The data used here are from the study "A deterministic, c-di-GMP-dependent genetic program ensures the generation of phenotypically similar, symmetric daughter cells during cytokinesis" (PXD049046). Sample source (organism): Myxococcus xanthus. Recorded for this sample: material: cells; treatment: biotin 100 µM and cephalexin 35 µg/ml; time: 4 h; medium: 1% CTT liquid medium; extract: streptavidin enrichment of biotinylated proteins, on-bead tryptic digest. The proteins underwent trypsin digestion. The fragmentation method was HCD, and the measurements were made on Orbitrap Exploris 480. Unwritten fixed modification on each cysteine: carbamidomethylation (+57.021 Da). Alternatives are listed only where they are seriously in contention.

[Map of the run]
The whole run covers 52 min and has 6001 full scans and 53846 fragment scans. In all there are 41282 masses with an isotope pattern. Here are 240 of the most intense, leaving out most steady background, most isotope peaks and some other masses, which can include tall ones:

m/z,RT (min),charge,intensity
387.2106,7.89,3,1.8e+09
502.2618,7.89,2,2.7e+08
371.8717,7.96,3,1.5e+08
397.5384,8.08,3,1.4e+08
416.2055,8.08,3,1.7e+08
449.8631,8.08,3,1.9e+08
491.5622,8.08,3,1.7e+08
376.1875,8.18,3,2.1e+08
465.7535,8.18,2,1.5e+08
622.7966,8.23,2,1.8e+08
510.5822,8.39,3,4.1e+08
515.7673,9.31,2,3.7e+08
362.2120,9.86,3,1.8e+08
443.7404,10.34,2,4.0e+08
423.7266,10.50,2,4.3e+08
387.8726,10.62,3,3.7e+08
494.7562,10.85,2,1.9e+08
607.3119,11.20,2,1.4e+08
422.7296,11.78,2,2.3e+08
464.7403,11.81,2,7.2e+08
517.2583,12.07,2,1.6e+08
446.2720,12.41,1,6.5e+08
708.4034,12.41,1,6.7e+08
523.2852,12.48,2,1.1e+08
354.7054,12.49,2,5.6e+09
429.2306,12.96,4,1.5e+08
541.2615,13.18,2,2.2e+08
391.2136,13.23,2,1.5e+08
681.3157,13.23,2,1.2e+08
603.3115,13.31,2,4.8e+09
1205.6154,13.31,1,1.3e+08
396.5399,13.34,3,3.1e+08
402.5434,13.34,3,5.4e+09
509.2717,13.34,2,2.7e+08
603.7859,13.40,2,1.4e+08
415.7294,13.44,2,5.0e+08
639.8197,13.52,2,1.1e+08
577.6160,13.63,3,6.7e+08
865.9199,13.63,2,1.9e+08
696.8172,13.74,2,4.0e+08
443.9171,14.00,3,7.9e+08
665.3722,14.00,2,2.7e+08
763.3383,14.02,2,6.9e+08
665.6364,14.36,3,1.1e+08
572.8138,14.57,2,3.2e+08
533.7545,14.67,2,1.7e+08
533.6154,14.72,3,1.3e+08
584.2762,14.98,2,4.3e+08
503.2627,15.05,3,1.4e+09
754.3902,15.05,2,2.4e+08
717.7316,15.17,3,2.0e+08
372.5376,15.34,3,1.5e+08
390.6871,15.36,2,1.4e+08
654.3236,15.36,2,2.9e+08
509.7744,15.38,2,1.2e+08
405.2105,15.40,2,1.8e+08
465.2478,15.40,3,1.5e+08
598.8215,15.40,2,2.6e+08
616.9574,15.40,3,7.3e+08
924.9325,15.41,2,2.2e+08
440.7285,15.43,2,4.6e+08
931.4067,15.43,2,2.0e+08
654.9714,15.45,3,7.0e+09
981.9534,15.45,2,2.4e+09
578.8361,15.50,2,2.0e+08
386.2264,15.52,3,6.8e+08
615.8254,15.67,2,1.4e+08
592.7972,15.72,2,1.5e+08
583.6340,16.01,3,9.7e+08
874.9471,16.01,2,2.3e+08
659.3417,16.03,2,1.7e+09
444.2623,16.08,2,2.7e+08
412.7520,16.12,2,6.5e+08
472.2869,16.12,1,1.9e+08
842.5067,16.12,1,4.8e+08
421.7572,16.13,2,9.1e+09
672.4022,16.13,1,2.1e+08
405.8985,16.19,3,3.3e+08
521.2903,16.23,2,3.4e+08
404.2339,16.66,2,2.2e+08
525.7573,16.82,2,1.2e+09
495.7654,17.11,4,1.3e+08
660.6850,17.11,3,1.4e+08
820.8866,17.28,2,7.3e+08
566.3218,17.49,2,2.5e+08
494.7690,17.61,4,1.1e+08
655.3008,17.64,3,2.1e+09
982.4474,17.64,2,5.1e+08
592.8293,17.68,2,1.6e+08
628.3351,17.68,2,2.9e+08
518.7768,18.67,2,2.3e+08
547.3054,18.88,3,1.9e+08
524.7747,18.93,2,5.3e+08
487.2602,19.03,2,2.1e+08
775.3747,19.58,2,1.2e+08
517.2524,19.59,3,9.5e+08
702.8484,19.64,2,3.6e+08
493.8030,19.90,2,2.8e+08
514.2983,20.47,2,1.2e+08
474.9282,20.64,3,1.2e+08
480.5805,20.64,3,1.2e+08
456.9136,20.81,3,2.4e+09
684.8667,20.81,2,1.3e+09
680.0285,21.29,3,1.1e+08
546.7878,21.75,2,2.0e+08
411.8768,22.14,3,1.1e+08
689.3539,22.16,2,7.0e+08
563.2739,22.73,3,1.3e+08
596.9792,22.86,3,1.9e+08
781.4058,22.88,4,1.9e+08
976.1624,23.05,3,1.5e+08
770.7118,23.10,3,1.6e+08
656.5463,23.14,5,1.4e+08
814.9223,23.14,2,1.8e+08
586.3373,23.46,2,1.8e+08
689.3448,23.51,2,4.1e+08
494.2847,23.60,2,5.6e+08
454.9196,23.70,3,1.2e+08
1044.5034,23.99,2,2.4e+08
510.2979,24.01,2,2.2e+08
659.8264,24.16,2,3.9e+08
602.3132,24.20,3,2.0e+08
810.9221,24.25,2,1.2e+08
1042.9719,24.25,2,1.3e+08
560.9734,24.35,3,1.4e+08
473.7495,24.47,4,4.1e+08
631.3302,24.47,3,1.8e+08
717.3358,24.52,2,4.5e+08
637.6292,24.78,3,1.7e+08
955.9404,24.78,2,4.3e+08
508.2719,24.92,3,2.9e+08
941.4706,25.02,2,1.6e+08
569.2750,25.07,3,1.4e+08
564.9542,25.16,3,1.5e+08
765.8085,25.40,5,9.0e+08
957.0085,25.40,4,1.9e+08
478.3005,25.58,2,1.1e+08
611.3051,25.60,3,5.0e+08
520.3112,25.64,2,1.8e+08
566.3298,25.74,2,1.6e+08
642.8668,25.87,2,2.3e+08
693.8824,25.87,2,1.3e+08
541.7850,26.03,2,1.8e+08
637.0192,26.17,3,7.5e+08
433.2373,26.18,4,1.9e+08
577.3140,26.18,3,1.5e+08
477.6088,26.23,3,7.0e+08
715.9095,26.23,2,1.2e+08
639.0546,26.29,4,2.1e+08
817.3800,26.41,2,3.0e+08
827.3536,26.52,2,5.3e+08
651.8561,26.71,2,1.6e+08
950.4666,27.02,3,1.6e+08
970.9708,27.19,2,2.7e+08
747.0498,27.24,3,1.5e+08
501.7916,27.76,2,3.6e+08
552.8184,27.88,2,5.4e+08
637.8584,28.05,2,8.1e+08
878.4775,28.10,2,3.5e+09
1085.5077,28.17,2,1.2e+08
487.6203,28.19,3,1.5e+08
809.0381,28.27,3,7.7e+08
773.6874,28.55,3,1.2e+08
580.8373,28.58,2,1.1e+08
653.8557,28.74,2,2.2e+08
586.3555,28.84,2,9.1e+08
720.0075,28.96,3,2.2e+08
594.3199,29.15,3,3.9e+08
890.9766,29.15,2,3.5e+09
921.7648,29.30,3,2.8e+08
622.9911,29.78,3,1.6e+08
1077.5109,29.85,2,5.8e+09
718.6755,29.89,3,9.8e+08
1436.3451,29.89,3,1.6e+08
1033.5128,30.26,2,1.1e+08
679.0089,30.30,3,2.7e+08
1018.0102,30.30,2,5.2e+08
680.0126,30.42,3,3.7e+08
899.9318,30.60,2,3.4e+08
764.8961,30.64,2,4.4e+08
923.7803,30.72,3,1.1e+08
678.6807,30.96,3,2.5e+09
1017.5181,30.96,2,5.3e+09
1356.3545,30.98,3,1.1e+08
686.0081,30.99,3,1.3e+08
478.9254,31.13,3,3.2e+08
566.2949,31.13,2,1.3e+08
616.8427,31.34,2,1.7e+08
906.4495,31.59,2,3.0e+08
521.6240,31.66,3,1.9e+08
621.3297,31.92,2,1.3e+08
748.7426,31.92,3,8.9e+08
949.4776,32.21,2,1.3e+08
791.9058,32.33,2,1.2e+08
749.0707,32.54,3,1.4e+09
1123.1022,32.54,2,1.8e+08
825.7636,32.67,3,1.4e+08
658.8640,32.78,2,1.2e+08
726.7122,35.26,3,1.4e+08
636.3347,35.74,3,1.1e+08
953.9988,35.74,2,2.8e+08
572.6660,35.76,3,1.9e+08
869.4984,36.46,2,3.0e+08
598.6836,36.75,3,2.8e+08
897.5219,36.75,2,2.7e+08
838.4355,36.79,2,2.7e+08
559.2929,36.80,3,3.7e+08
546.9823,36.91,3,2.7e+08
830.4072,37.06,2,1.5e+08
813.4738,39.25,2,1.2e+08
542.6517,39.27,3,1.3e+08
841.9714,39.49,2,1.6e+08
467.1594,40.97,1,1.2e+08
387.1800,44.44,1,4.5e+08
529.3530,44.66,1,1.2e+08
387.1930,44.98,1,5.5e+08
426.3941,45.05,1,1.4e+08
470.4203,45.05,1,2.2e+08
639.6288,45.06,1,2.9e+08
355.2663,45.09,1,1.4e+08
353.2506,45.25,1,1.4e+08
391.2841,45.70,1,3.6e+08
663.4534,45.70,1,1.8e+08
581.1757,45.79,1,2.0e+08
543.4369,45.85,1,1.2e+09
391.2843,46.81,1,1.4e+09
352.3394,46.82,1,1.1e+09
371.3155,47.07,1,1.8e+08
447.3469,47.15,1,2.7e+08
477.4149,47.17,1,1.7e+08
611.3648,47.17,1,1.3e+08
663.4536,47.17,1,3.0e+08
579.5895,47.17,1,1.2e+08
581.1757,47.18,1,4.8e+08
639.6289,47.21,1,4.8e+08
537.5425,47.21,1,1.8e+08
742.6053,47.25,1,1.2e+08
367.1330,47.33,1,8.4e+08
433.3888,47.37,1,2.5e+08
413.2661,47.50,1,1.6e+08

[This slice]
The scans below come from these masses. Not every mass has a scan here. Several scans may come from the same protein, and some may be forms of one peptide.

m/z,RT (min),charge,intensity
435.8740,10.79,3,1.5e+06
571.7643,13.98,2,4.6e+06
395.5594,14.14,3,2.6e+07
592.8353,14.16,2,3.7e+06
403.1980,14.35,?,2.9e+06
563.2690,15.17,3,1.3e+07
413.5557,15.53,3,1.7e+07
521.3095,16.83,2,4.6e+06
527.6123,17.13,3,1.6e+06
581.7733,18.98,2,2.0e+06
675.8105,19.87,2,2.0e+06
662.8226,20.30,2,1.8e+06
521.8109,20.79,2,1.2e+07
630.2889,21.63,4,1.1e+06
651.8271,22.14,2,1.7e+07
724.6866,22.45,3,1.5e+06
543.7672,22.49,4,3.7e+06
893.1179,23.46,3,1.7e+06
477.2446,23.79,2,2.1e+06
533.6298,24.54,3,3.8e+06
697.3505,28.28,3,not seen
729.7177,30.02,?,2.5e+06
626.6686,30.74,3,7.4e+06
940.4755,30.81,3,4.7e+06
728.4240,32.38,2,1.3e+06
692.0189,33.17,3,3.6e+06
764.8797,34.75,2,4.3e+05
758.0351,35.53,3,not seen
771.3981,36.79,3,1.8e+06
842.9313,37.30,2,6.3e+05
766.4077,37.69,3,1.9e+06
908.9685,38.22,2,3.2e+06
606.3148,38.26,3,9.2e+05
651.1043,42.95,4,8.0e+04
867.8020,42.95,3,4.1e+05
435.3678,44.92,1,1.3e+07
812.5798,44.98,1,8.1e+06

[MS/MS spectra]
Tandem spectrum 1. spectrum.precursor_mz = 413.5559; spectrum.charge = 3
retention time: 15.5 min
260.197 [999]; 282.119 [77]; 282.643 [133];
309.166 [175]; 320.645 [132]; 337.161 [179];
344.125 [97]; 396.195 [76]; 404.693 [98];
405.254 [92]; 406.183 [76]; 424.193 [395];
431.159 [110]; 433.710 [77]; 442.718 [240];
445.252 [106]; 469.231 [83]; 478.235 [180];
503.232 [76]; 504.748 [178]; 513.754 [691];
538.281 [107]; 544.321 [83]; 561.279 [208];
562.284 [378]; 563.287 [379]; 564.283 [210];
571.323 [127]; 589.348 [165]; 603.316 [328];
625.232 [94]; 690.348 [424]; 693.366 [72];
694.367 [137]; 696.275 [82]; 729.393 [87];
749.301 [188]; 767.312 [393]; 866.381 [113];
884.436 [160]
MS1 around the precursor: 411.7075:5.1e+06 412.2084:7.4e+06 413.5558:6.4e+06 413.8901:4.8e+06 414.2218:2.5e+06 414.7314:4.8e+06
Peaks accounted for: 260.20 y2 +LK, 603.32 y5 +PMD, 690.35 y6 +S, 884.44 y8 +GH, 442.72 y8++, 478.24 y9++ +A, 513.75 y10++ +A, 563.29 y11++ +V, 337.16 y6-NH3++, 433.71 y8-H2O++, 469.23 y9-H2O++, 504.75 y10-H2O++, 282.12 GHS internal, 344.13 PMD internal, 431.16 SPMD internal
Proposed peptide: LVAAGHSPMDLK
Match probability: 99%

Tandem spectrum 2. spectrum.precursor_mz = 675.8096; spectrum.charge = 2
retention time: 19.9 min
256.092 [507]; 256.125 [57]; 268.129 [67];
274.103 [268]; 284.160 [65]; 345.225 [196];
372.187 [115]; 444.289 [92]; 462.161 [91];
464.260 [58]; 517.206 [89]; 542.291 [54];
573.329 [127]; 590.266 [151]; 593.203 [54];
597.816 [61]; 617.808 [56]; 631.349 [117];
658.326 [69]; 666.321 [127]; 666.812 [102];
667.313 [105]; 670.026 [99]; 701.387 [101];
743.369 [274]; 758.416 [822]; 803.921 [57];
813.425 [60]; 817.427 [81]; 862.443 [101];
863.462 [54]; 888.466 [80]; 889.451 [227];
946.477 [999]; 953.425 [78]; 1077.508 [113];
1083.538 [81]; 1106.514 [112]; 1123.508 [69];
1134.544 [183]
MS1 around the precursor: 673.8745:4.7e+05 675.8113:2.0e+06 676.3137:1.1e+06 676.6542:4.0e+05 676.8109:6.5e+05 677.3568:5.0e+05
Peaks accounted for: 345.23 y3 +LGR, 444.29 y4 +V, 573.33 y5 +E, 701.39 y6 +Q, 758.42 y7 +G, 889.45 y8 +M, 946.48 y9 +G, 1077.51 y10 +M, 1134.54 y11 +G, 274.10 b3 +DTG, 462.16 b5 +MG, 593.20 b6 +M, 256.09 b3-H2O, 666.81 prec-H2O++, 667.31 prec-H2O++ isotope
Proposed peptide: DTGMGMGQEVLGR
Match probability: 99%

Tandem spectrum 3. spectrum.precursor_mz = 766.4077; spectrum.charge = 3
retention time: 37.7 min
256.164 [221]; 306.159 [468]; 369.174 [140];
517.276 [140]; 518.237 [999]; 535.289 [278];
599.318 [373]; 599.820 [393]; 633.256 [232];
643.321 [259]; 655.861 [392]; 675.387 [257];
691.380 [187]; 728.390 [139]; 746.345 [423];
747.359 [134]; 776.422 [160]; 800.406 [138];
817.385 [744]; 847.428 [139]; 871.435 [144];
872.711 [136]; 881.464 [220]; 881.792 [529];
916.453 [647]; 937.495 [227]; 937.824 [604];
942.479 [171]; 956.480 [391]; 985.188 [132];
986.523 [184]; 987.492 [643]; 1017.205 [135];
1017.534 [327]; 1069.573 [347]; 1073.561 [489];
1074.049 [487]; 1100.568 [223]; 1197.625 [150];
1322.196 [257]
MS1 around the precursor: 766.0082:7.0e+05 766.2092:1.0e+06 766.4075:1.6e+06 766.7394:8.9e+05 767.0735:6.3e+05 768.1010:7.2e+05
Peaks accounted for: 306.16 y2 +MR, 518.24 y4 +PD, 633.26 y5 +D, 746.35 y6 +L, 817.39 y7 +A, 916.45 y8 +V, 987.49 y9 +A, 1100.57 y10 +L, 256.16 b3 +AAI, 728.39 b8, 956.48 b10 +PM, 1069.57 b11 +I, 535.29 b11++, 1197.63 b12 +Q, 599.32 b12++, 655.86 b13++ +L, 691.38 b14++ +A, 776.42 b16++ +VA, 599.82 b12++ isotope
Proposed peptide: AAIAASKDPMIQLAVALDPDMR
Match probability: 99%

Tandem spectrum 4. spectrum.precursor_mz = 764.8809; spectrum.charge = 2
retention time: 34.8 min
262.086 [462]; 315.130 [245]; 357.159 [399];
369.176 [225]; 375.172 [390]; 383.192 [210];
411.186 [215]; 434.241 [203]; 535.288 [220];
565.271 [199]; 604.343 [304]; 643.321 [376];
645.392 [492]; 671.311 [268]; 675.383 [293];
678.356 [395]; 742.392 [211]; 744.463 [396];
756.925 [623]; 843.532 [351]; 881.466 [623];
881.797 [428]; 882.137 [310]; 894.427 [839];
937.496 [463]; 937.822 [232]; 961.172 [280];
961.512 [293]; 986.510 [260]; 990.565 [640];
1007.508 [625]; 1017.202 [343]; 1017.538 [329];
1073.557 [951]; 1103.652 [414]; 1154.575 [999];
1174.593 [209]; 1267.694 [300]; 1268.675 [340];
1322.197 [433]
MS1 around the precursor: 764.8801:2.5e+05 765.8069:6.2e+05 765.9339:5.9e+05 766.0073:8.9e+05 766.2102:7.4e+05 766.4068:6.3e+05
Peaks accounted for: 565.27 y5, 678.36 y6 +L, 894.43 y8 +TD, 1007.51 y9 +L, 1154.58 y10 +F, 262.09 b2 +CT, 375.17 b3 +I, 357.16 b3-H2O
Proposed peptide: CTIFLTDLGDFAR
Match probability: 90%
Likely co-fragmented peptide: VAAPPPAATPAAPAPAAEKPVEKPGHQVTSPFVGTFYR/5 at m/z 765.81, with 604.34 b7, 643.32 y5, 675.38 b8, 986.51 y8, 1174.59 y10

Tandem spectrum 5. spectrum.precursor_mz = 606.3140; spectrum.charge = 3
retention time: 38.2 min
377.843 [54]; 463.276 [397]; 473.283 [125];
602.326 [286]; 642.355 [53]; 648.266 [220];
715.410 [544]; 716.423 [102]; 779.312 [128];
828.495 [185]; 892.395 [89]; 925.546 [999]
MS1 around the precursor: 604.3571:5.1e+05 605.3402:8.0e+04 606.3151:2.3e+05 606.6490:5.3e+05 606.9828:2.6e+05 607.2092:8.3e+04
Peaks accounted for: 473.28 y4, 602.33 y5 +E, 715.41 y6 +L, 828.50 y7 +L, 925.55 y8 +P, 463.28 y8++, 648.27 b6, 779.31 b7 +M, 892.40 b8 +I
Proposed peptide: VSSMQDMIPLLEQVAR
Match probability: 90%

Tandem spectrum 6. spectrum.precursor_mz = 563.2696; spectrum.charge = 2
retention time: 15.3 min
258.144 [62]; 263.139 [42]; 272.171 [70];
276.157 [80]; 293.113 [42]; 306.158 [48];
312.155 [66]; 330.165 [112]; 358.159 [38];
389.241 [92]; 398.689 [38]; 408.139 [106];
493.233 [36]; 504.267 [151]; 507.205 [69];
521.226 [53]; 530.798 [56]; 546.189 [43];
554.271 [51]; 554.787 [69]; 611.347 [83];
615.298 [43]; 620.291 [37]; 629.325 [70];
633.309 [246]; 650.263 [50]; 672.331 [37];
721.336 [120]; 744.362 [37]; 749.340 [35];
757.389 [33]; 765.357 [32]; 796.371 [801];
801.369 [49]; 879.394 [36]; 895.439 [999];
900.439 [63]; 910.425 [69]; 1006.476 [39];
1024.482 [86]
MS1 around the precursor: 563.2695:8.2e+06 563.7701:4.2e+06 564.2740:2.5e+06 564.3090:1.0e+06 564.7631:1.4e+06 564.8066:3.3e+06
Peaks accounted for: 276.16 y2 +EK, 389.24 y3 +L, 504.27 y4 +D, 633.31 y5 +E, 796.37 y6 +Y, 398.69 y6++, 895.44 y7 +V, 1024.48 y8 +E, 330.17 b3 +TEV, 493.23 b4 +Y, 258.14 y2-H2O, 615.30 y5-H2O, 1006.48 y8-H2O, 312.16 b3-H2O, 263.14 VY internal, 293.11 YE internal, 358.16 EDL internal, 408.14 YED internal, 507.21 VYED internal, 521.23 EVYE internal
Proposed peptide: TEVYEDLEK
Match probability: 99%

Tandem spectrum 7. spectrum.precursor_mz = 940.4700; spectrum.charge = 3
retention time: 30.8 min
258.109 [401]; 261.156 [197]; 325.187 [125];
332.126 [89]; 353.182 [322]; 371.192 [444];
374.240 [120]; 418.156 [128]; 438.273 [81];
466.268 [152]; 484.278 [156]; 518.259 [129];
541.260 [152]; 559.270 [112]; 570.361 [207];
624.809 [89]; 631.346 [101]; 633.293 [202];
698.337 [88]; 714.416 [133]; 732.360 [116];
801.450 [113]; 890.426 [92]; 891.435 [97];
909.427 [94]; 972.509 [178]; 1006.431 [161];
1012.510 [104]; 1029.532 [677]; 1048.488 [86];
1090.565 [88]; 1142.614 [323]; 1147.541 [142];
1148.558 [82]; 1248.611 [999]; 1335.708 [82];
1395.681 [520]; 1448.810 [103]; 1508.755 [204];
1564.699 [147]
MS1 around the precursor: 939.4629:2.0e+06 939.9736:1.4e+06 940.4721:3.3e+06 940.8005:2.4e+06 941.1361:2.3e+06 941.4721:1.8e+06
Peaks accounted for: 261.16 y2 +NK, 374.24 y3 +I, 570.36 y5 +PV, 714.42 y7 +GS, 801.45 y8 +S, 972.51 y10 +GN, 1029.53 y11 +G, 1142.61 y12 +I, 559.27 b6, 1048.49 b10, 1147.54 b11 +V, 1564.70 b15, 1012.51 y11-NH3, 541.26 b6-H2O, 418.16 STND internal
Proposed peptide: ALDGTTPMNFVSTNDIIGGNSGSPVINK
Match probability: 90%

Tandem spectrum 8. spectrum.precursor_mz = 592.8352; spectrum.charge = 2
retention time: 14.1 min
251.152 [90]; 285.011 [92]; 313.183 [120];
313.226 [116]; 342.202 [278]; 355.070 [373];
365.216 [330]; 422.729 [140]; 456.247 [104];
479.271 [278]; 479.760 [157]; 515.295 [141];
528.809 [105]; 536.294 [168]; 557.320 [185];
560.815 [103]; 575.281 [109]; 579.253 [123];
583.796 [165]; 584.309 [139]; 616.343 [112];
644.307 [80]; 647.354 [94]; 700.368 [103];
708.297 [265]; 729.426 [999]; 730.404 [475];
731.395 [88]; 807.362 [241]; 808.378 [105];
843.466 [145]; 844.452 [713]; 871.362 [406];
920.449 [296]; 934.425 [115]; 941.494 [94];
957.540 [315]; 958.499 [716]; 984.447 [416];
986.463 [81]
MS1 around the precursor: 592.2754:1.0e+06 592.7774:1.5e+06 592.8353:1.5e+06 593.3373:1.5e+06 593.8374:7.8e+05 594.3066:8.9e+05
Peaks accounted for: 729.43 y6, 365.22 y6++, 844.45 y7 +D, 422.73 y7++, 957.54 y8 +I, 479.27 y8++, 528.81 y9++ +V, 557.32 y10++ +G, 456.25 b5
Proposed peptide: AGVIDPTKVER
Match probability: 99%
Likely co-fragmented peptide: AQLYEQM[Oxidation]ER/2 at m/z 592.27, with 579.25 y4, 708.30 y5, 871.36 y6, 984.45 y7

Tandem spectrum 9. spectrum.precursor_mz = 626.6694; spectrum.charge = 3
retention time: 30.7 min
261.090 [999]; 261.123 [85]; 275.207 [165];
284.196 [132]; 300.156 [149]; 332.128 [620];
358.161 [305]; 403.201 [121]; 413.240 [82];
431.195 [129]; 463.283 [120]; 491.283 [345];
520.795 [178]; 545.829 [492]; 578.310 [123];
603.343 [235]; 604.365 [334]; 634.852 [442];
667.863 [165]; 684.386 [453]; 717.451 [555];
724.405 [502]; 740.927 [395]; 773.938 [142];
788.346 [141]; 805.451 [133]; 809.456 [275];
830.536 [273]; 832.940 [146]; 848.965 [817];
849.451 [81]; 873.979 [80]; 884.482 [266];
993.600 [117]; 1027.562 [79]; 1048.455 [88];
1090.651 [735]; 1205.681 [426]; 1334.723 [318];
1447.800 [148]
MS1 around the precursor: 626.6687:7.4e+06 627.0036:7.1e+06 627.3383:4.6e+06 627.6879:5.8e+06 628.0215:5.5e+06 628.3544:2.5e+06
Peaks accounted for: 275.21 y2 +KK, 491.28 y4 +SE, 604.37 y5 +I, 717.45 y6 +L, 830.54 y7 +I, 993.60 y8 +Y, 1090.65 y9 +P, 545.83 y9++, 1205.68 y10 +D, 603.34 y10++, 1334.72 y11 +E, 667.86 y11++, 1447.80 y12 +L, 724.41 y12++, 773.94 y13++ +V, 809.46 y14++ +A, 873.98 y15++ +E, 261.09 b2 +ME, 332.13 b3 +A, 431.20 b4 +V, 788.35 b7 +LED, 1048.46 b9 +PY, 403.20 a4, 261.12 PY internal, 284.20 AVL internal, 300.16 EAV internal, 358.16 LED internal, 413.24 EAVL internal
Proposed peptide: MEAVLEDPYILISEKK
Match probability: 99%

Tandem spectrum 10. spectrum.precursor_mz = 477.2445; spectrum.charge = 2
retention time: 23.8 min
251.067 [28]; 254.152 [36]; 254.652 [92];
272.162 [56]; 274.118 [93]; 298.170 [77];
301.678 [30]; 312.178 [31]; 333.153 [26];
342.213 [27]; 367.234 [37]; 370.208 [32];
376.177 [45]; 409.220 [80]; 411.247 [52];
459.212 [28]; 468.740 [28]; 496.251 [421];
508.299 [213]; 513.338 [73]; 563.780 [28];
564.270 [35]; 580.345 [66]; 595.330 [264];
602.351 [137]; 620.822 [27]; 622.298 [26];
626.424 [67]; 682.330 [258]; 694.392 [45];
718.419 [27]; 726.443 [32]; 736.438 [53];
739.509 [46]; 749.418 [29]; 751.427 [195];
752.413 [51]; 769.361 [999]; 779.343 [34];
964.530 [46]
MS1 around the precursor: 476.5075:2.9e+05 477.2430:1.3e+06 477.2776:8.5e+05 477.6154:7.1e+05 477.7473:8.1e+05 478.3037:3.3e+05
Peaks accounted for: 409.22 y3 +FSR, 496.25 y4 +S, 682.33 y5 +W, 769.36 y6 +S, 272.16 b3 +ALS, 333.15 y5-NH3++, 376.18 y6-H2O++, 254.15 b3-H2O, 274.12 SW internal
Proposed peptide: ALSWSFSR
Match probability: 99%

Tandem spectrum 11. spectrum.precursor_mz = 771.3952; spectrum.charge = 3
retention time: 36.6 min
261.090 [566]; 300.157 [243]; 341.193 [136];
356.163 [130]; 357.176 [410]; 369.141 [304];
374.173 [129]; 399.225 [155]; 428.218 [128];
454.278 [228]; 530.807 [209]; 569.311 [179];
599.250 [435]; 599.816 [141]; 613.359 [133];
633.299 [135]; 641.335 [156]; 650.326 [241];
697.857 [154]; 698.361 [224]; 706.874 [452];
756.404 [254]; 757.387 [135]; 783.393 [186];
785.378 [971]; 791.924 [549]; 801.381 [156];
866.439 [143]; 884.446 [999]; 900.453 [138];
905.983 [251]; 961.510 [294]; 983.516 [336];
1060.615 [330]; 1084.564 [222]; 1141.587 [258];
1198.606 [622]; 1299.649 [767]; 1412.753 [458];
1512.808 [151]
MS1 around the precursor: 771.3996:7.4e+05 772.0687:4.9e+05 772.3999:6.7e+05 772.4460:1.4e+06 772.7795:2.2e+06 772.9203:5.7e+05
Peaks accounted for: 341.19 y3 +GHK, 454.28 y4 +L, 569.31 y5 +D, 785.38 y7 +SE, 884.45 y8 +V, 983.52 y9 +V, 1084.56 y10 +T, 1141.59 y11 +G, 1198.61 y12 +G, 1299.65 y13 +T, 650.33 y13++, 1412.75 y14 +L, 706.87 y14++, 756.40 y15++ +V, 791.92 y16++ +A, 905.98 y18++ +DI, 261.09 b2 +EM, 374.17 b3 +L, 801.38 b7, 900.45 b8 +V, 866.44 y8-H2O, 698.36 y14-NH3++, 356.16 b3-H2O, 599.25 b5-H2O, 300.16 DIA internal, 357.18 LQD internal, 399.23 DIAV internal
Proposed peptide: EMLQDIAVLTGGTVVSEDLGHK
Match probability: 99%

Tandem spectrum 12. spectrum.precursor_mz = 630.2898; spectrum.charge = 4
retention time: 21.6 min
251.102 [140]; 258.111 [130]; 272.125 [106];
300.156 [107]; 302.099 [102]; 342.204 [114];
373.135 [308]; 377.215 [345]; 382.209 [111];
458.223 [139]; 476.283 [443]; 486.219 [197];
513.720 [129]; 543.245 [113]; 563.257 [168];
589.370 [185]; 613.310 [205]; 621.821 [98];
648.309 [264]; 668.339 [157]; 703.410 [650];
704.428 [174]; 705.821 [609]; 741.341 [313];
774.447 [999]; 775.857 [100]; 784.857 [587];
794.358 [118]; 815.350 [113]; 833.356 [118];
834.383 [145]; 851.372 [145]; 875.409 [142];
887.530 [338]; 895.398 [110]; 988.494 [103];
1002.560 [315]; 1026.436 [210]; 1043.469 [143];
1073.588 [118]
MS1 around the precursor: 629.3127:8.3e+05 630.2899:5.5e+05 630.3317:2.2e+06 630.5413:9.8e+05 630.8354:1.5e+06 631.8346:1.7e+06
Peaks accounted for: 543.25 y4, 272.13 y4++, 895.40 y7 +TNH, 1026.44 y8 +M, 513.72 y8++, 563.26 y9++ +V, 648.31 y11++ +GL, 705.82 y12++ +N[Deamidated], 741.34 y13++ +A, 784.86 y14++ +S, 834.38 y15++ +V, 851.37 b9, 775.86 y14-H2O++, 833.36 b9-H2O
Proposed peptide: LAGGCSASFVSAN[Deamidated]GLVMTNHHCAR
Match probability: 90%

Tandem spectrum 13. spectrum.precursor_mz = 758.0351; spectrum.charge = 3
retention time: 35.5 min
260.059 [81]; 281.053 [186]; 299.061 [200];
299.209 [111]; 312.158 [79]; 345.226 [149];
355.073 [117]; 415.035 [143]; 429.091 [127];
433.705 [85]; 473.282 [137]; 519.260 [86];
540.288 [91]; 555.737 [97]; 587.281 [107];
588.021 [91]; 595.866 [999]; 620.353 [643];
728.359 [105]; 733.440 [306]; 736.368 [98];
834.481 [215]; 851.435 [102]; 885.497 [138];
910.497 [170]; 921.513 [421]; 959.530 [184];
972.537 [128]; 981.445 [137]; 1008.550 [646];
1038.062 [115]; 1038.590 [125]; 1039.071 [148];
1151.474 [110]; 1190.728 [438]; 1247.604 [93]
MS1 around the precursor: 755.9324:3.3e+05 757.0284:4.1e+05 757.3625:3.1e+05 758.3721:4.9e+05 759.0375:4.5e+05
Peaks accounted for: 345.23 y3 +VAR, 473.28 y4 +Q, 620.35 y5 +F, 733.44 y6 +L, 834.48 y7 +T, 921.51 y8 +S, 1008.55 y9 +S, 1151.47 b11, 587.28 b5-H2O
Proposed peptide: QDLTFMEN[Deamidated]GGGLSSTLFQVAR
Match probability: 90%

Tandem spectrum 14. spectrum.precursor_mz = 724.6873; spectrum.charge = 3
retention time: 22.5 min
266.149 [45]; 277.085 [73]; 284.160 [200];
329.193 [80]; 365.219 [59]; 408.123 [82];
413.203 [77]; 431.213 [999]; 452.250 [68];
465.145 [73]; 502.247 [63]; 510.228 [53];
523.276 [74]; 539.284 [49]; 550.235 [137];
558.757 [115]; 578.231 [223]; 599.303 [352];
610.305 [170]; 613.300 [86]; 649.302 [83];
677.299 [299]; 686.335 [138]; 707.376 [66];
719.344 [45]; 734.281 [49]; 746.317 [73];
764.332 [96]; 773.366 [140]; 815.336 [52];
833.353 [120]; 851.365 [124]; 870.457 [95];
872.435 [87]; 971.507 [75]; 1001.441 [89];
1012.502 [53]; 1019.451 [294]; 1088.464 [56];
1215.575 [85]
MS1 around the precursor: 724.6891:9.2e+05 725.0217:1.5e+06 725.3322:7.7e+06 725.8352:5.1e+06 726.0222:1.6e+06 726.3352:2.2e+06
Peaks accounted for: 329.19 y3 +PGR, 523.28 y5 +GH, 610.31 y6 +S, 870.46 y8 +FI, 971.51 y9 +T, 773.37 b7, 1088.46 b10 +EGE
Proposed peptide: WSDKGAQEGELTFISGHPGR
Match probability: 90%

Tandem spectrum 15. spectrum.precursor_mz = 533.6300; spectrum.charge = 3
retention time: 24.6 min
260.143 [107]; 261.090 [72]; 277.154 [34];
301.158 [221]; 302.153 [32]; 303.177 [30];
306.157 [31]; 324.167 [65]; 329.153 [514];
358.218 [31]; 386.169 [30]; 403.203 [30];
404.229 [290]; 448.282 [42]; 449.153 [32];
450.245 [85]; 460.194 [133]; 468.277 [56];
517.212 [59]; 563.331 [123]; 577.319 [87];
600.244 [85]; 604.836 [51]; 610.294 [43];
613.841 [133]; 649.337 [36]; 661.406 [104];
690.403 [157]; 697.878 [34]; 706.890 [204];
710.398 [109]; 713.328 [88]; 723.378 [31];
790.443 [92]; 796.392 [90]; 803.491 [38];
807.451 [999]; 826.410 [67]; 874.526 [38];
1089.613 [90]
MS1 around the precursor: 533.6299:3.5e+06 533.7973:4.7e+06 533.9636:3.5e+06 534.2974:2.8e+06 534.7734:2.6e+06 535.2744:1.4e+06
Peaks accounted for: 448.28 y4, 577.32 y5 +E, 690.40 y6 +I, 803.49 y7 +I, 874.53 y8 +A, 1089.61 y10 +SQ, 613.84 y11++ +H, 706.89 y13++ +SV, 796.39 b8, 604.84 y11-H2O++, 306.16 SVH-H2O internal, 324.17 SVH internal
Proposed peptide: SVSVHSQAIIESLTK
Match probability: 99%
Likely co-fragmented peptide: MKPFIFGAR/2 at m/z 533.80, with 260.14 b2, 303.18 y3, 450.25 y4, 563.33 y5, 710.40 y6, 807.45 y7

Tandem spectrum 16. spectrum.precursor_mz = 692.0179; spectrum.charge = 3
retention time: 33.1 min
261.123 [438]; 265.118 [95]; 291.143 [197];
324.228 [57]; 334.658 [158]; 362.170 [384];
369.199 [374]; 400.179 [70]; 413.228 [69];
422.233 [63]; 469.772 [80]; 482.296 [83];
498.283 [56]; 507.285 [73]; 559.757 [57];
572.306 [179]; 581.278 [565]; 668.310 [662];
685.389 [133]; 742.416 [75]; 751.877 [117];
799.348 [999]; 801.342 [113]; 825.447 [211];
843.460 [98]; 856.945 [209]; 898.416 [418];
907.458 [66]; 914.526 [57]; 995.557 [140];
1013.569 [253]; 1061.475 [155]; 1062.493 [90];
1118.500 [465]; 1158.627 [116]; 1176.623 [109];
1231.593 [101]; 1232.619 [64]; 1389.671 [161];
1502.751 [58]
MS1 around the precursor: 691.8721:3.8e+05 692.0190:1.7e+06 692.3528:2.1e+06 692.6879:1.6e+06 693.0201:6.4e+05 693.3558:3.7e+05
Peaks accounted for: 369.20 y3 +GHR, 581.28 y5 +PD, 291.14 y5++, 668.31 y6 +S, 334.66 y6++, 799.35 y7 +M, 400.18 y7++, 898.42 y8 +V, 1061.48 y9 +Y, 1118.50 y10 +G, 559.76 y10++, 1231.59 y11 +L, 1389.67 y13 +GT, 1502.75 y14 +I, 751.88 y14++, 856.95 y16++ +PI, 907.46 y17++ +T, 261.12 b2 +PY, 362.17 b3 +T, 572.31 b5 +PI, 685.39 b6 +I, 742.42 b7 +G, 843.46 b8 +T, 1013.57 b10 +LG, 1176.62 b11 +Y, 825.45 b8-H2O, 995.56 b10-H2O, 1158.63 b11-H2O, 265.12 YT internal, 324.23 PII internal, 482.30 PIIGT internal
Proposed peptide: PYTPIIGTLGYVMSPDGHR
Match probability: 99%

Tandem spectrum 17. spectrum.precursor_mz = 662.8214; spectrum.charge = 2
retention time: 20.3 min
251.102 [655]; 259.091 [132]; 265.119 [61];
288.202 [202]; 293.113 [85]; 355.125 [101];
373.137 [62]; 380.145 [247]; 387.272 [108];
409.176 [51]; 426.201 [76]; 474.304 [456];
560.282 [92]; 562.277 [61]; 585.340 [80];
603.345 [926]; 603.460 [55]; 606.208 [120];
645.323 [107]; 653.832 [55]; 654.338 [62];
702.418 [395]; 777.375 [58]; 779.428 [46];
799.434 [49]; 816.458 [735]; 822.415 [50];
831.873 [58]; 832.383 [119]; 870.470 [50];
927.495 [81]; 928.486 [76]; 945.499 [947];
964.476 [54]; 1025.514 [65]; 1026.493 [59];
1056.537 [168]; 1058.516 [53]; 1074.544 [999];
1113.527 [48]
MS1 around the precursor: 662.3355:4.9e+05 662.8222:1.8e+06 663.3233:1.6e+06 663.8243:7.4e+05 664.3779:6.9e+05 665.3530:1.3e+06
Peaks accounted for: 288.20 y2 +IR, 387.27 y3 +V, 474.30 y4 +S, 603.35 y5 +E, 702.42 y6 +V, 816.46 y7 +N, 945.50 y8 +E, 1074.54 y9 +E, 251.10 b2 +SY, 380.15 b3 +E, 585.34 y5-H2O, 799.43 y7-NH3, 927.50 y8-H2O, 1056.54 y9-H2O, 606.21 b5-NH3, 259.09 EE internal, 265.12 YE-CO internal, 293.11 YE internal, 355.13 EEN-H2O internal, 373.14 EEN internal
Proposed peptide: SYEENVESVIR
Match probability: 99%

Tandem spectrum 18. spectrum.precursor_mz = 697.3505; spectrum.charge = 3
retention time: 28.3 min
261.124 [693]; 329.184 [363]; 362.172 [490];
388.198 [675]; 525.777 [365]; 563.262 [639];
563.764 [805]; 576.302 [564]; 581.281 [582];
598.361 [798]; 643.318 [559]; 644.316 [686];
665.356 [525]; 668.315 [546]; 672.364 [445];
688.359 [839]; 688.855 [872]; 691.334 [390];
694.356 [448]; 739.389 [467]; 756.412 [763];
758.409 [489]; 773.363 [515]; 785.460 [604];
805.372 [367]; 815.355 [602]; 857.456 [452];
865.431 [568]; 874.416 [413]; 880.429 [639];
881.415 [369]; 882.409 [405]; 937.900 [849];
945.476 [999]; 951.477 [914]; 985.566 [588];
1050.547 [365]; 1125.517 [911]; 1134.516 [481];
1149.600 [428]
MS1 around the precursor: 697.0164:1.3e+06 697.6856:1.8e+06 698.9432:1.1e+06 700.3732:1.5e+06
Relative to scan 16, this peptide measures about 16.00 Da heavier. The peaks in common include scan 16's b2, b3, y5 and y6. Moved by the same mass: scan 16's y7 to 815.36, y10 to 1134.52.
Peaks accounted for: 581.28 y5, 668.32 y6 +S, 815.36 y7 +M[Oxidation], 1134.52 y10 +GYV, 261.12 b2 +PY, 362.17 b3 +T, 563.26 y5-H2O
Proposed peptide: PYTPIIGTLGYVM[Oxidation]SPDGHR
Match probability: 90%

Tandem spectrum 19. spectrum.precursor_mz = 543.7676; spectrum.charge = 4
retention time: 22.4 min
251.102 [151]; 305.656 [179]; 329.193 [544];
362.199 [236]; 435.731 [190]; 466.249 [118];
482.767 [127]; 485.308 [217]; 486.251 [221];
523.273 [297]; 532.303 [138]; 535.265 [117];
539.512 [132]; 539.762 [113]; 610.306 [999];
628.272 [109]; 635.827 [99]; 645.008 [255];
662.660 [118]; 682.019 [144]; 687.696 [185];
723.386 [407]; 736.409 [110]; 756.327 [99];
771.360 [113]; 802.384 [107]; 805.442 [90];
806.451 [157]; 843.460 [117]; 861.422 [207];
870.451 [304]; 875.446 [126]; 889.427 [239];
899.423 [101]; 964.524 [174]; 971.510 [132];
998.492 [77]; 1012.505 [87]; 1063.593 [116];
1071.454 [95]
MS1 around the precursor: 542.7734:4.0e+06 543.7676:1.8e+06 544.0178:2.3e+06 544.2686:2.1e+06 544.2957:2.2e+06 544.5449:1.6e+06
The same neutral mass as scan 14, in a different charge state and at about the same time. Shared peaks include scan 14's y3, y5, y6, y8 and y9.
Peaks accounted for: 329.19 y3 +PGR, 466.25 y4 +H, 523.27 y5 +G, 610.31 y6 +S, 305.66 y6++, 723.39 y7 +I, 362.20 y7++, 870.45 y8 +F, 435.73 y8++, 971.51 y9 +T, 486.25 y9++, 635.83 y12++ +GEL, 662.66 y19+++, 628.27 b6-NH3, 756.33 b7-NH3, 1071.45 b10-NH3, 539.51 prec-NH3++++, 539.76 prec-NH3++++ isotope
Proposed peptide: WSDKGAQEGELTFISGHPGR
Match probability: 90%
Likely co-fragmented peptide: IQEVRDDGVVVDLNHPLAGK/4 at m/z 544.30, with 485.31 y5, 736.41 y7, 964.52 y9, 1012.51 b9, 1063.59 y10

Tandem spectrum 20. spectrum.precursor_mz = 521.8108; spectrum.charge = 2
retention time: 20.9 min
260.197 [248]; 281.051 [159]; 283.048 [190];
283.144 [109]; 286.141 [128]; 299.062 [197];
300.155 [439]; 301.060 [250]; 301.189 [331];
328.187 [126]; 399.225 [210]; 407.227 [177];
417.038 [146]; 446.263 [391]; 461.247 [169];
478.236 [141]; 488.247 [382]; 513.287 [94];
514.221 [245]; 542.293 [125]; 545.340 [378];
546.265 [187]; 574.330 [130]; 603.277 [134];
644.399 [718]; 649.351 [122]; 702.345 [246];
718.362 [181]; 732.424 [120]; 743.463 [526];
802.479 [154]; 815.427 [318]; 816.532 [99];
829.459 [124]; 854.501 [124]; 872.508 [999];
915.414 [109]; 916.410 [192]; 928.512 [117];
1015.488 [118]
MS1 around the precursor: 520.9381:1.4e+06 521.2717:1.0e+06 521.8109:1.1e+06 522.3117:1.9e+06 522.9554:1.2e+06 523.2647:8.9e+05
Peaks accounted for: 260.20 y2 +LK, 446.26 y4 +GE, 644.40 y6 +VV, 743.46 y7 +V, 872.51 y8 +E, 300.16 b3 +AVE, 399.23 b4 +V, 854.50 y8-H2O, 286.14 VGE internal, 328.19 VEV internal
Proposed peptide: AVEVVVGELK
Match probability: 99%

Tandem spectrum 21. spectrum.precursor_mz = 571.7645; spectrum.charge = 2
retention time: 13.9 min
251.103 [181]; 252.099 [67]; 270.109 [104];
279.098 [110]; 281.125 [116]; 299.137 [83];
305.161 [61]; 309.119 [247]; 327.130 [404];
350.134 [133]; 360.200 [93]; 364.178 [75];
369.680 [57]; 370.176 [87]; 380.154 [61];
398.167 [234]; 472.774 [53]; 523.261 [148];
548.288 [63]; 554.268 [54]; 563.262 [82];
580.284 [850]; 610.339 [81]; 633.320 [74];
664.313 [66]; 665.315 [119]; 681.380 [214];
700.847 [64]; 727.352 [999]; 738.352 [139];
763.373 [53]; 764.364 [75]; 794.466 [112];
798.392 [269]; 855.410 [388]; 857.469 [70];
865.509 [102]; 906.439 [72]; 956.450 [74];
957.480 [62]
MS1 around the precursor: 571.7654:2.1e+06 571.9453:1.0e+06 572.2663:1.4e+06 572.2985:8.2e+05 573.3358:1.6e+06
Peaks accounted for: 360.20 y3 +NAR, 523.26 y4 +Y, 580.28 y5 +G, 727.35 y6 +F, 364.18 y6++, 798.39 y7 +A, 855.41 y8 +G, 956.45 y9 +T, 270.11 b3-H2O, 327.13 b4-H2O, 398.17 b5-H2O
Proposed peptide: EGTGAFGYNAR
Match probability: 99%

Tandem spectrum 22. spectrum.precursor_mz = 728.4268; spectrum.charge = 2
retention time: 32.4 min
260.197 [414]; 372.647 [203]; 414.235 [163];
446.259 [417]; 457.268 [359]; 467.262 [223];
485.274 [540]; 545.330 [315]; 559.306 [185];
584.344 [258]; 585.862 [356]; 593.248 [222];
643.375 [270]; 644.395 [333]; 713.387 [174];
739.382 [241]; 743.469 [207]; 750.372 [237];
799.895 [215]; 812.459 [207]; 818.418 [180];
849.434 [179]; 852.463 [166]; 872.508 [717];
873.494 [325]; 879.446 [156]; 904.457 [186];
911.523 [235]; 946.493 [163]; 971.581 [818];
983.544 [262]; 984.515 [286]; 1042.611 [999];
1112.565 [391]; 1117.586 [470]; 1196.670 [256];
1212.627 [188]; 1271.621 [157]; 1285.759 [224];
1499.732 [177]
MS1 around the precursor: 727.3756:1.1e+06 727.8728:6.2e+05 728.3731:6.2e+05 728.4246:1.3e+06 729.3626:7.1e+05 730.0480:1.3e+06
Relative to scan 20, the neutral mass is about 413.23 Da heavier. Shared peaks include scan 20's y2, y4, y6, y7 and y8. Moved by the same mass: scan 20's b3 to 713.39 (b7 here), b4 to 812.46 (b8 here).
Peaks accounted for: 260.20 y2 +LK, 446.26 y4 +GE, 545.33 y5 +V, 644.40 y6 +V, 743.47 y7 +V, 872.51 y8 +E, 971.58 y9 +V, 1042.61 y10 +A, 585.86 y11++ +K, 1285.76 y12 +D, 643.38 y12++, 414.24 b4, 485.27 b5 +A, 584.34 b6 +V, 713.39 b7 +E, 812.46 b8 +V, 911.52 b9 +V, 1196.67 b12 +VGE, 467.26 b5-H2O
Proposed peptide: GIDKAVEVVVGELK
Match probability: 99%

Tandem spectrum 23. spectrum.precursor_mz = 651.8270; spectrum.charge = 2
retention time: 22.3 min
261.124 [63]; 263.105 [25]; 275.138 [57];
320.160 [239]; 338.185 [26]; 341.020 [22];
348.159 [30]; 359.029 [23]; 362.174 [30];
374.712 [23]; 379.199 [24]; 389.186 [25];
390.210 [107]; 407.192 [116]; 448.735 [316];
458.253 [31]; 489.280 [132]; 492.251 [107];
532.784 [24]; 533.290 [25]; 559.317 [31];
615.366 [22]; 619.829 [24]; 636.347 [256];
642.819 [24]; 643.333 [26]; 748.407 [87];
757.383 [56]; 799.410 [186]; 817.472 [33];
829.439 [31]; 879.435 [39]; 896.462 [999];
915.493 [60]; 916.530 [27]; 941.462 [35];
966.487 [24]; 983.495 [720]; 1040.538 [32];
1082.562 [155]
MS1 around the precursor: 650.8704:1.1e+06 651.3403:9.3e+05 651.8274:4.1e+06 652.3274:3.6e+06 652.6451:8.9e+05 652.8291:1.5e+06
Peaks accounted for: 390.21 y3 +TNR, 489.28 y4 +V, 636.35 y5 +F, 799.41 y6 +Y, 896.46 y7 +P, 448.74 y7++, 983.50 y8 +S, 492.25 y8++, 1082.56 y9 +V, 320.16 b3 +GYV, 407.19 b4 +S, 879.44 y7-NH3, 532.78 y9-H2O++, 389.19 b4-H2O, 379.20 a4, 642.82 prec-H2O++, 261.12 PY internal, 533.29 y9-H2O++ isotope
Proposed peptide: GYVSPYFVTNR
Match probability: 99%

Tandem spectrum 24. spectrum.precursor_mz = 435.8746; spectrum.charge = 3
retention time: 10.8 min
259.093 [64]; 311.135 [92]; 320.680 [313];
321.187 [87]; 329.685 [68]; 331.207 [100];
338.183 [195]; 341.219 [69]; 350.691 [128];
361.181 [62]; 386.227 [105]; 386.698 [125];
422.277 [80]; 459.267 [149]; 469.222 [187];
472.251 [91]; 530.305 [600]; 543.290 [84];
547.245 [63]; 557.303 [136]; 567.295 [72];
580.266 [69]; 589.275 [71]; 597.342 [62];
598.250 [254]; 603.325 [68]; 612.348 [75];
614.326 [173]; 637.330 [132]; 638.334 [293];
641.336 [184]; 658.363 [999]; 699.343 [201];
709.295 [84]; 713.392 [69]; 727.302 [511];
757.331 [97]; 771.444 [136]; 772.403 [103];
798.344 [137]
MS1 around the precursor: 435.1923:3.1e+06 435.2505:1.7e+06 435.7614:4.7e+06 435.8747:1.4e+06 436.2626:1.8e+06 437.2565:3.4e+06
Peaks accounted for: 361.18 y3 +GER, 547.25 y5 +AN[Deamidated], 386.70 y7++ +PK, 589.28 y10++ +EEF, 580.27 y10-H2O++
Proposed peptide: GAEEFPKAN[Deamidated]GER
Match probability: 65%

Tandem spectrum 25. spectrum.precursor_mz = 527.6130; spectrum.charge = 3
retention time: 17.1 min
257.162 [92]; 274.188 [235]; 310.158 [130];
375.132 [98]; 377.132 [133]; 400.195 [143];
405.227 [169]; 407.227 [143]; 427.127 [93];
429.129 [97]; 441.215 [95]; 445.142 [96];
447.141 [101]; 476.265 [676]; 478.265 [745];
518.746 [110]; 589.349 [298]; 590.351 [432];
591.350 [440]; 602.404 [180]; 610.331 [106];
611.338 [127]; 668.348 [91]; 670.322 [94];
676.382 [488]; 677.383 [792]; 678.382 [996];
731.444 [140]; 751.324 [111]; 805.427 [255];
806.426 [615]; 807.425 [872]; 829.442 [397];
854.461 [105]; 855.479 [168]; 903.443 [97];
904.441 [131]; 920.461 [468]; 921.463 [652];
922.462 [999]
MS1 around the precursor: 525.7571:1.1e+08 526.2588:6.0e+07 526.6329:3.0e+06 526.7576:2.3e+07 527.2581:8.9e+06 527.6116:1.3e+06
Peaks accounted for: 602.40 y5, 731.44 y6 +E, 751.32 b6
Proposed peptide: KSYEENVESVIRK
Match probability: 90%

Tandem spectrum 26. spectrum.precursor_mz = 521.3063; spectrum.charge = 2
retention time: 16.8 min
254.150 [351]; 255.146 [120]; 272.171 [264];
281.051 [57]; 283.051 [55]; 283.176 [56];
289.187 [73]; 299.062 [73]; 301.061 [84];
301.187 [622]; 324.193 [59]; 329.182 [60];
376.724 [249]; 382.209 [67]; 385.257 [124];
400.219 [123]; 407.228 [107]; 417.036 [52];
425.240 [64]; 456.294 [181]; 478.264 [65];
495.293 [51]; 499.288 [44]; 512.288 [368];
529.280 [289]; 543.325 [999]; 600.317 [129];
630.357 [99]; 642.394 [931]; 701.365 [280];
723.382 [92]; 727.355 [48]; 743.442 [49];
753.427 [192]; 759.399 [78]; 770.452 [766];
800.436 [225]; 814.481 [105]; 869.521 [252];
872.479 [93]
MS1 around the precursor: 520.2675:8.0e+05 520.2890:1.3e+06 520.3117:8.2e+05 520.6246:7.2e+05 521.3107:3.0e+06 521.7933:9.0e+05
Peaks accounted for: 272.17 y2 +PR, 385.26 y3 +L, 456.29 y4 +A, 543.33 y5 +S, 642.39 y6 +V, 869.52 y8 +VQ, 400.22 b4, 499.29 b5 +V, 770.45 b8 +SAL, 255.15 y2-NH3, 376.72 y7-H2O++, 254.15 b3-H2O, 382.21 b4-H2O, 329.18 TVQ internal
Proposed peptide: ATVQVSALPR
Match probability: 99%
Likely co-fragmented peptide: QLVTAPMPGK/2 at m/z 521.29, with 301.19 y3, 529.28 y5, 600.32 y6, 701.37 y7, 800.44 y8

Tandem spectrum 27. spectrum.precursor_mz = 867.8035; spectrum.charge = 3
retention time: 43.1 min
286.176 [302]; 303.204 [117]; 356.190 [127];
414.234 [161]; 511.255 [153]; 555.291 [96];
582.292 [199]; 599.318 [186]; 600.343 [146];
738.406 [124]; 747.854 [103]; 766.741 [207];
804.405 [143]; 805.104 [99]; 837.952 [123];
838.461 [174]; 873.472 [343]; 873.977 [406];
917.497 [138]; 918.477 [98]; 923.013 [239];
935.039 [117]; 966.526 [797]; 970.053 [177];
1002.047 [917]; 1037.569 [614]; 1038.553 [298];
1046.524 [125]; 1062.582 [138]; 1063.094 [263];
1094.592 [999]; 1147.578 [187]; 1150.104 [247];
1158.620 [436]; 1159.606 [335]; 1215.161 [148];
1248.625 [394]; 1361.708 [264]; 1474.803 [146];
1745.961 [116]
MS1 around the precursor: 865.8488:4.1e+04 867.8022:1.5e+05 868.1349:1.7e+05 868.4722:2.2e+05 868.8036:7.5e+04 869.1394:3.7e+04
Peaks accounted for: 600.34 y5, 917.50 y8 +AM[Oxidation]V, 1046.52 y9 +E, 1147.58 y10 +T, 1248.63 y11 +T, 1361.71 y12 +L, 1474.80 y13 +L, 837.95 y15++ +SL, 1745.96 y16 +A, 873.47 y16++, 923.01 y17++ +V, 966.53 y18++ +S, 1002.05 y19++ +A, 1037.57 y20++ +A, 1094.59 y21++ +N, 1158.62 y22++ +Q, 1215.16 y23++ +L, 286.18 b3 +TAL, 414.23 b4 +Q, 599.32 b6 +NA, 970.05 y19-CH4SO++, 1062.58 y21-CH4SO++, 1150.10 y22-NH3++, 511.26 b5-NH3, 582.29 b6-NH3, 356.19 LQN internal, 838.46 y15++ isotope, 873.98 y16++ isotope
Proposed peptide: TALQNAASVASLLLTTEAM[Oxidation]VAERPK
Match probability: 99%

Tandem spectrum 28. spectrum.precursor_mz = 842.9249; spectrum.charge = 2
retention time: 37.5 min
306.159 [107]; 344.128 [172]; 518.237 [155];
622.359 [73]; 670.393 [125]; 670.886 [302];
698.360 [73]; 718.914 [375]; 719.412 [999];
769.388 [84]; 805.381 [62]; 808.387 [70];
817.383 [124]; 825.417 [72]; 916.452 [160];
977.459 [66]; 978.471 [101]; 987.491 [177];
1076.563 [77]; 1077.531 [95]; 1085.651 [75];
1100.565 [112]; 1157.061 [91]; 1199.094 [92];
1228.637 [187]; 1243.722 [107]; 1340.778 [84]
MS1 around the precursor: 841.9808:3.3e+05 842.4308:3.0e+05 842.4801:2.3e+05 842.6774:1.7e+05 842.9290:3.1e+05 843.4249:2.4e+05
Relative to scan 3, this peptide measures about 612.37 Da lighter. Recurring here: that scan's y2, y4, y7, y8, y9 and y10.
Peaks accounted for: 306.16 y2 +MR, 518.24 y4 +PD, 817.38 y7 +ALD, 916.45 y8 +V, 987.49 y9 +A, 1100.57 y10 +L, 1228.64 y11 +Q, 344.13 b3 +DPM, 698.36 b6 +IQL, 769.39 b7 +A
Proposed peptide: DPMIQLAVALDPDMR
Match probability: 99%

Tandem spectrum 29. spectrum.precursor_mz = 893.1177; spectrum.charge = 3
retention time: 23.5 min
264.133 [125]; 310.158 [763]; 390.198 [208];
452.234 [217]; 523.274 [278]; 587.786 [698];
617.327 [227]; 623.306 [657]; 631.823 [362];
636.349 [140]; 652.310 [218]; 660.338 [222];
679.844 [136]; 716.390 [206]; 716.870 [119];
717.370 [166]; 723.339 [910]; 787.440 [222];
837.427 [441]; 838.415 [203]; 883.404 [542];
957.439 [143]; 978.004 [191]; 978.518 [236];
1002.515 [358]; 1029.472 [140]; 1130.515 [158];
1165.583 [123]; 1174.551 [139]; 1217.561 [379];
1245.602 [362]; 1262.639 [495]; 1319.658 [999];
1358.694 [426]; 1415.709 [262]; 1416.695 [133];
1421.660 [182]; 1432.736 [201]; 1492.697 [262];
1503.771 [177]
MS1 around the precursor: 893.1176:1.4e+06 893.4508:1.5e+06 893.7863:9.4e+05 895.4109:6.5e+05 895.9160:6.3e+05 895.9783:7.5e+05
Peaks accounted for: 390.20 y4, 617.33 y6 +QV, 716.39 y7 +V, 787.44 y8 +A, 1002.52 y10 +SQ, 1165.58 y11 +Y, 1262.64 y12 +P, 631.82 y12++, 1319.66 y13 +G, 660.34 y13++, 1432.74 y14 +I, 716.87 y14++, 1503.77 y15 +A, 978.00 y17++ +PK[Biotin], 652.31 b6, 723.34 b7 +A, 1174.55 b9 +PK[Biotin], 587.79 b9++, 1245.60 b10 +A, 623.31 b10++, 1358.69 b11 +I, 679.84 b11++, 1415.71 b12 +G, 838.42 b14++ +PY, 452.23 PK[Biotin] internal, 636.35 PK[Biotin]AI internal, 717.37 y14++ isotope
Proposed peptide: AIHSDQAPK[Biotin]AIGPYSQAVQVDAGK
Match probability: 90%

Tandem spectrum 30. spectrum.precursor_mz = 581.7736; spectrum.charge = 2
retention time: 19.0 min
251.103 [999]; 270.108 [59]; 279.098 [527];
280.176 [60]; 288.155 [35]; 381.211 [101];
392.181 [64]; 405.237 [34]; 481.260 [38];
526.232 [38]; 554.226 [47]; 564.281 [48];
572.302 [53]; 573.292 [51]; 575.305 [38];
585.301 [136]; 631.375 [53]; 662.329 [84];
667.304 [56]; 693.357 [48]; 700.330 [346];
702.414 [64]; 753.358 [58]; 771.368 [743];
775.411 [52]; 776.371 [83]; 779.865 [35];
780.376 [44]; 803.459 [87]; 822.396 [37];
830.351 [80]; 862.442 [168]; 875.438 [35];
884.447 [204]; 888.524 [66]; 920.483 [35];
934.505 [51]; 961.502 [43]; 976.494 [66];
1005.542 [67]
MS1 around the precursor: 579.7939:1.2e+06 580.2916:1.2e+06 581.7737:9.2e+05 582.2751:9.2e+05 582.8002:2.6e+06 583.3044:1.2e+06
Peaks accounted for: 381.21 y3 +YAK, 585.30 y5 +GF, 700.33 y6 +N[Deamidated], 771.37 y7 +A, 884.45 y8 +I, 279.10 b2 +DY, 392.18 b3 +I, 251.10 a2
Proposed peptide: DYIAN[Deamidated]GFYAK
Match probability: 99%

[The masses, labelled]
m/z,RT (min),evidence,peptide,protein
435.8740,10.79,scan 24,GAEEFPKAN[Deamidated]GER (uncertain),"Dipeptidyl-peptidase (Q1D5W7), if the peptide is right"
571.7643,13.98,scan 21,EGTGAFGYNAR,groEL1
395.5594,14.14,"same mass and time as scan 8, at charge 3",AGVIDPTKVER,groEL1
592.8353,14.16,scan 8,AGVIDPTKVER,groEL1
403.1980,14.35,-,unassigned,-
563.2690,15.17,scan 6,TEVYEDLEK,groEL1
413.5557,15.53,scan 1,LVAAGHSPMDLK,groEL1
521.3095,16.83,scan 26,ATVQVSALPR,dfrA
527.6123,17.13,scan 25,KSYEENVESVIRK,Dipeptidyl-peptidase (Q1D5W7)
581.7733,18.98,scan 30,DYIAN[Deamidated]GFYAK,Dipeptidyl-peptidase (Q1D5W7)
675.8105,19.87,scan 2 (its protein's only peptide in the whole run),DTGMGMGQEVLGR,histidine kinase (A0A7Y4MTU9) (rests on one peptide)
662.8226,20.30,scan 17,SYEENVESVIR,Dipeptidyl-peptidase (Q1D5W7)
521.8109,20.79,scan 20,AVEVVVGELK,groEL1
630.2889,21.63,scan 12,LAGGCSASFVSAN[Deamidated]GLVMTNHHCAR,Dipeptidyl-peptidase (Q1D5W7)
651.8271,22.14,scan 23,GYVSPYFVTNR,groEL1
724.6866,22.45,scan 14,WSDKGAQEGELTFISGHPGR,Dipeptidyl-peptidase (Q1D5W7)
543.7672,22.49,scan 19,WSDKGAQEGELTFISGHPGR,Dipeptidyl-peptidase (Q1D5W7)
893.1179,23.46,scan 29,AIHSDQAPK[Biotin]AIGPYSQAVQVDAGK,dfrA
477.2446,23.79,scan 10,ALSWSFSR,mutT
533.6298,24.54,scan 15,SVSVHSQAIIESLTK,Dipeptidyl-peptidase (Q1D5W7)
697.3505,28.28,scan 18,PYTPIIGTLGYVM[Oxidation]SPDGHR,mutT
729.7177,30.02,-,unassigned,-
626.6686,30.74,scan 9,MEAVLEDPYILISEKK,groEL1
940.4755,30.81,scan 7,ALDGTTPMNFVSTNDIIGGNSGSPVINK,Dipeptidyl-peptidase (Q1D5W7)
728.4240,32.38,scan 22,GIDKAVEVVVGELK,groEL1
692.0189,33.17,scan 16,PYTPIIGTLGYVMSPDGHR,mutT
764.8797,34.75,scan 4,CTIFLTDLGDFAR,dfrA
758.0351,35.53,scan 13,QDLTFMEN[Deamidated]GGGLSSTLFQVAR,Dipeptidyl-peptidase (Q1D5W7)
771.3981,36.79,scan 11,EMLQDIAVLTGGTVVSEDLGHK,groEL1
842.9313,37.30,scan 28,DPMIQLAVALDPDMR,Dipeptidyl-peptidase (Q1D5W7)
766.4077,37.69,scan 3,AAIAASKDPMIQLAVALDPDMR,Dipeptidyl-peptidase (Q1D5W7)
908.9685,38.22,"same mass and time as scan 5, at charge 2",VSSMQDMIPLLEQVAR,groEL1
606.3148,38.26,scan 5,VSSMQDMIPLLEQVAR,groEL1
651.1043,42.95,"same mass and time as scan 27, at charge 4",TALQNAASVASLLLTTEAM[Oxidation]VAERPK,groEL1
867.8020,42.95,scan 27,TALQNAASVASLLLTTEAM[Oxidation]VAERPK,groEL1
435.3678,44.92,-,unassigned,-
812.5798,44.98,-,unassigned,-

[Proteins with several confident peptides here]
- Scans 1, 5, 6, 8, 9, 11, 20, 21, 22, 23 and 27: 11 peptides of Chaperonin GroEL 1 (groEL1, Q1D3Y5). These scans cover residues 106-117, 119-132, 198-208, 211-242, 287-308 and 470-525 of its 547 residues.
- Scans 3, 7, 12, 13, 14, 15, 17, 19, 25, 28 and 30: 10 peptides of Dipeptidyl-peptidase (MXAN_3774, Q1D5W7). These scans cover residues 73-96, 108-117, 250-269, 385-405, 507-528, 532-544, 617-644 and 673-687 of its 714 residues. Scan 24 may belong here too.
- Scans 4, 26 and 29: 3 peptides of Protein DfrA (dfrA, O52178). These scans cover residues 8-31, 81-93 and 110-119 of its 131 residues.
- Scans 10, 16 and 18: 2 peptides of Mutator mutT protein (mutT, Q1D5H7). These scans cover residues 2-20 and 154-161 of its 162 residues.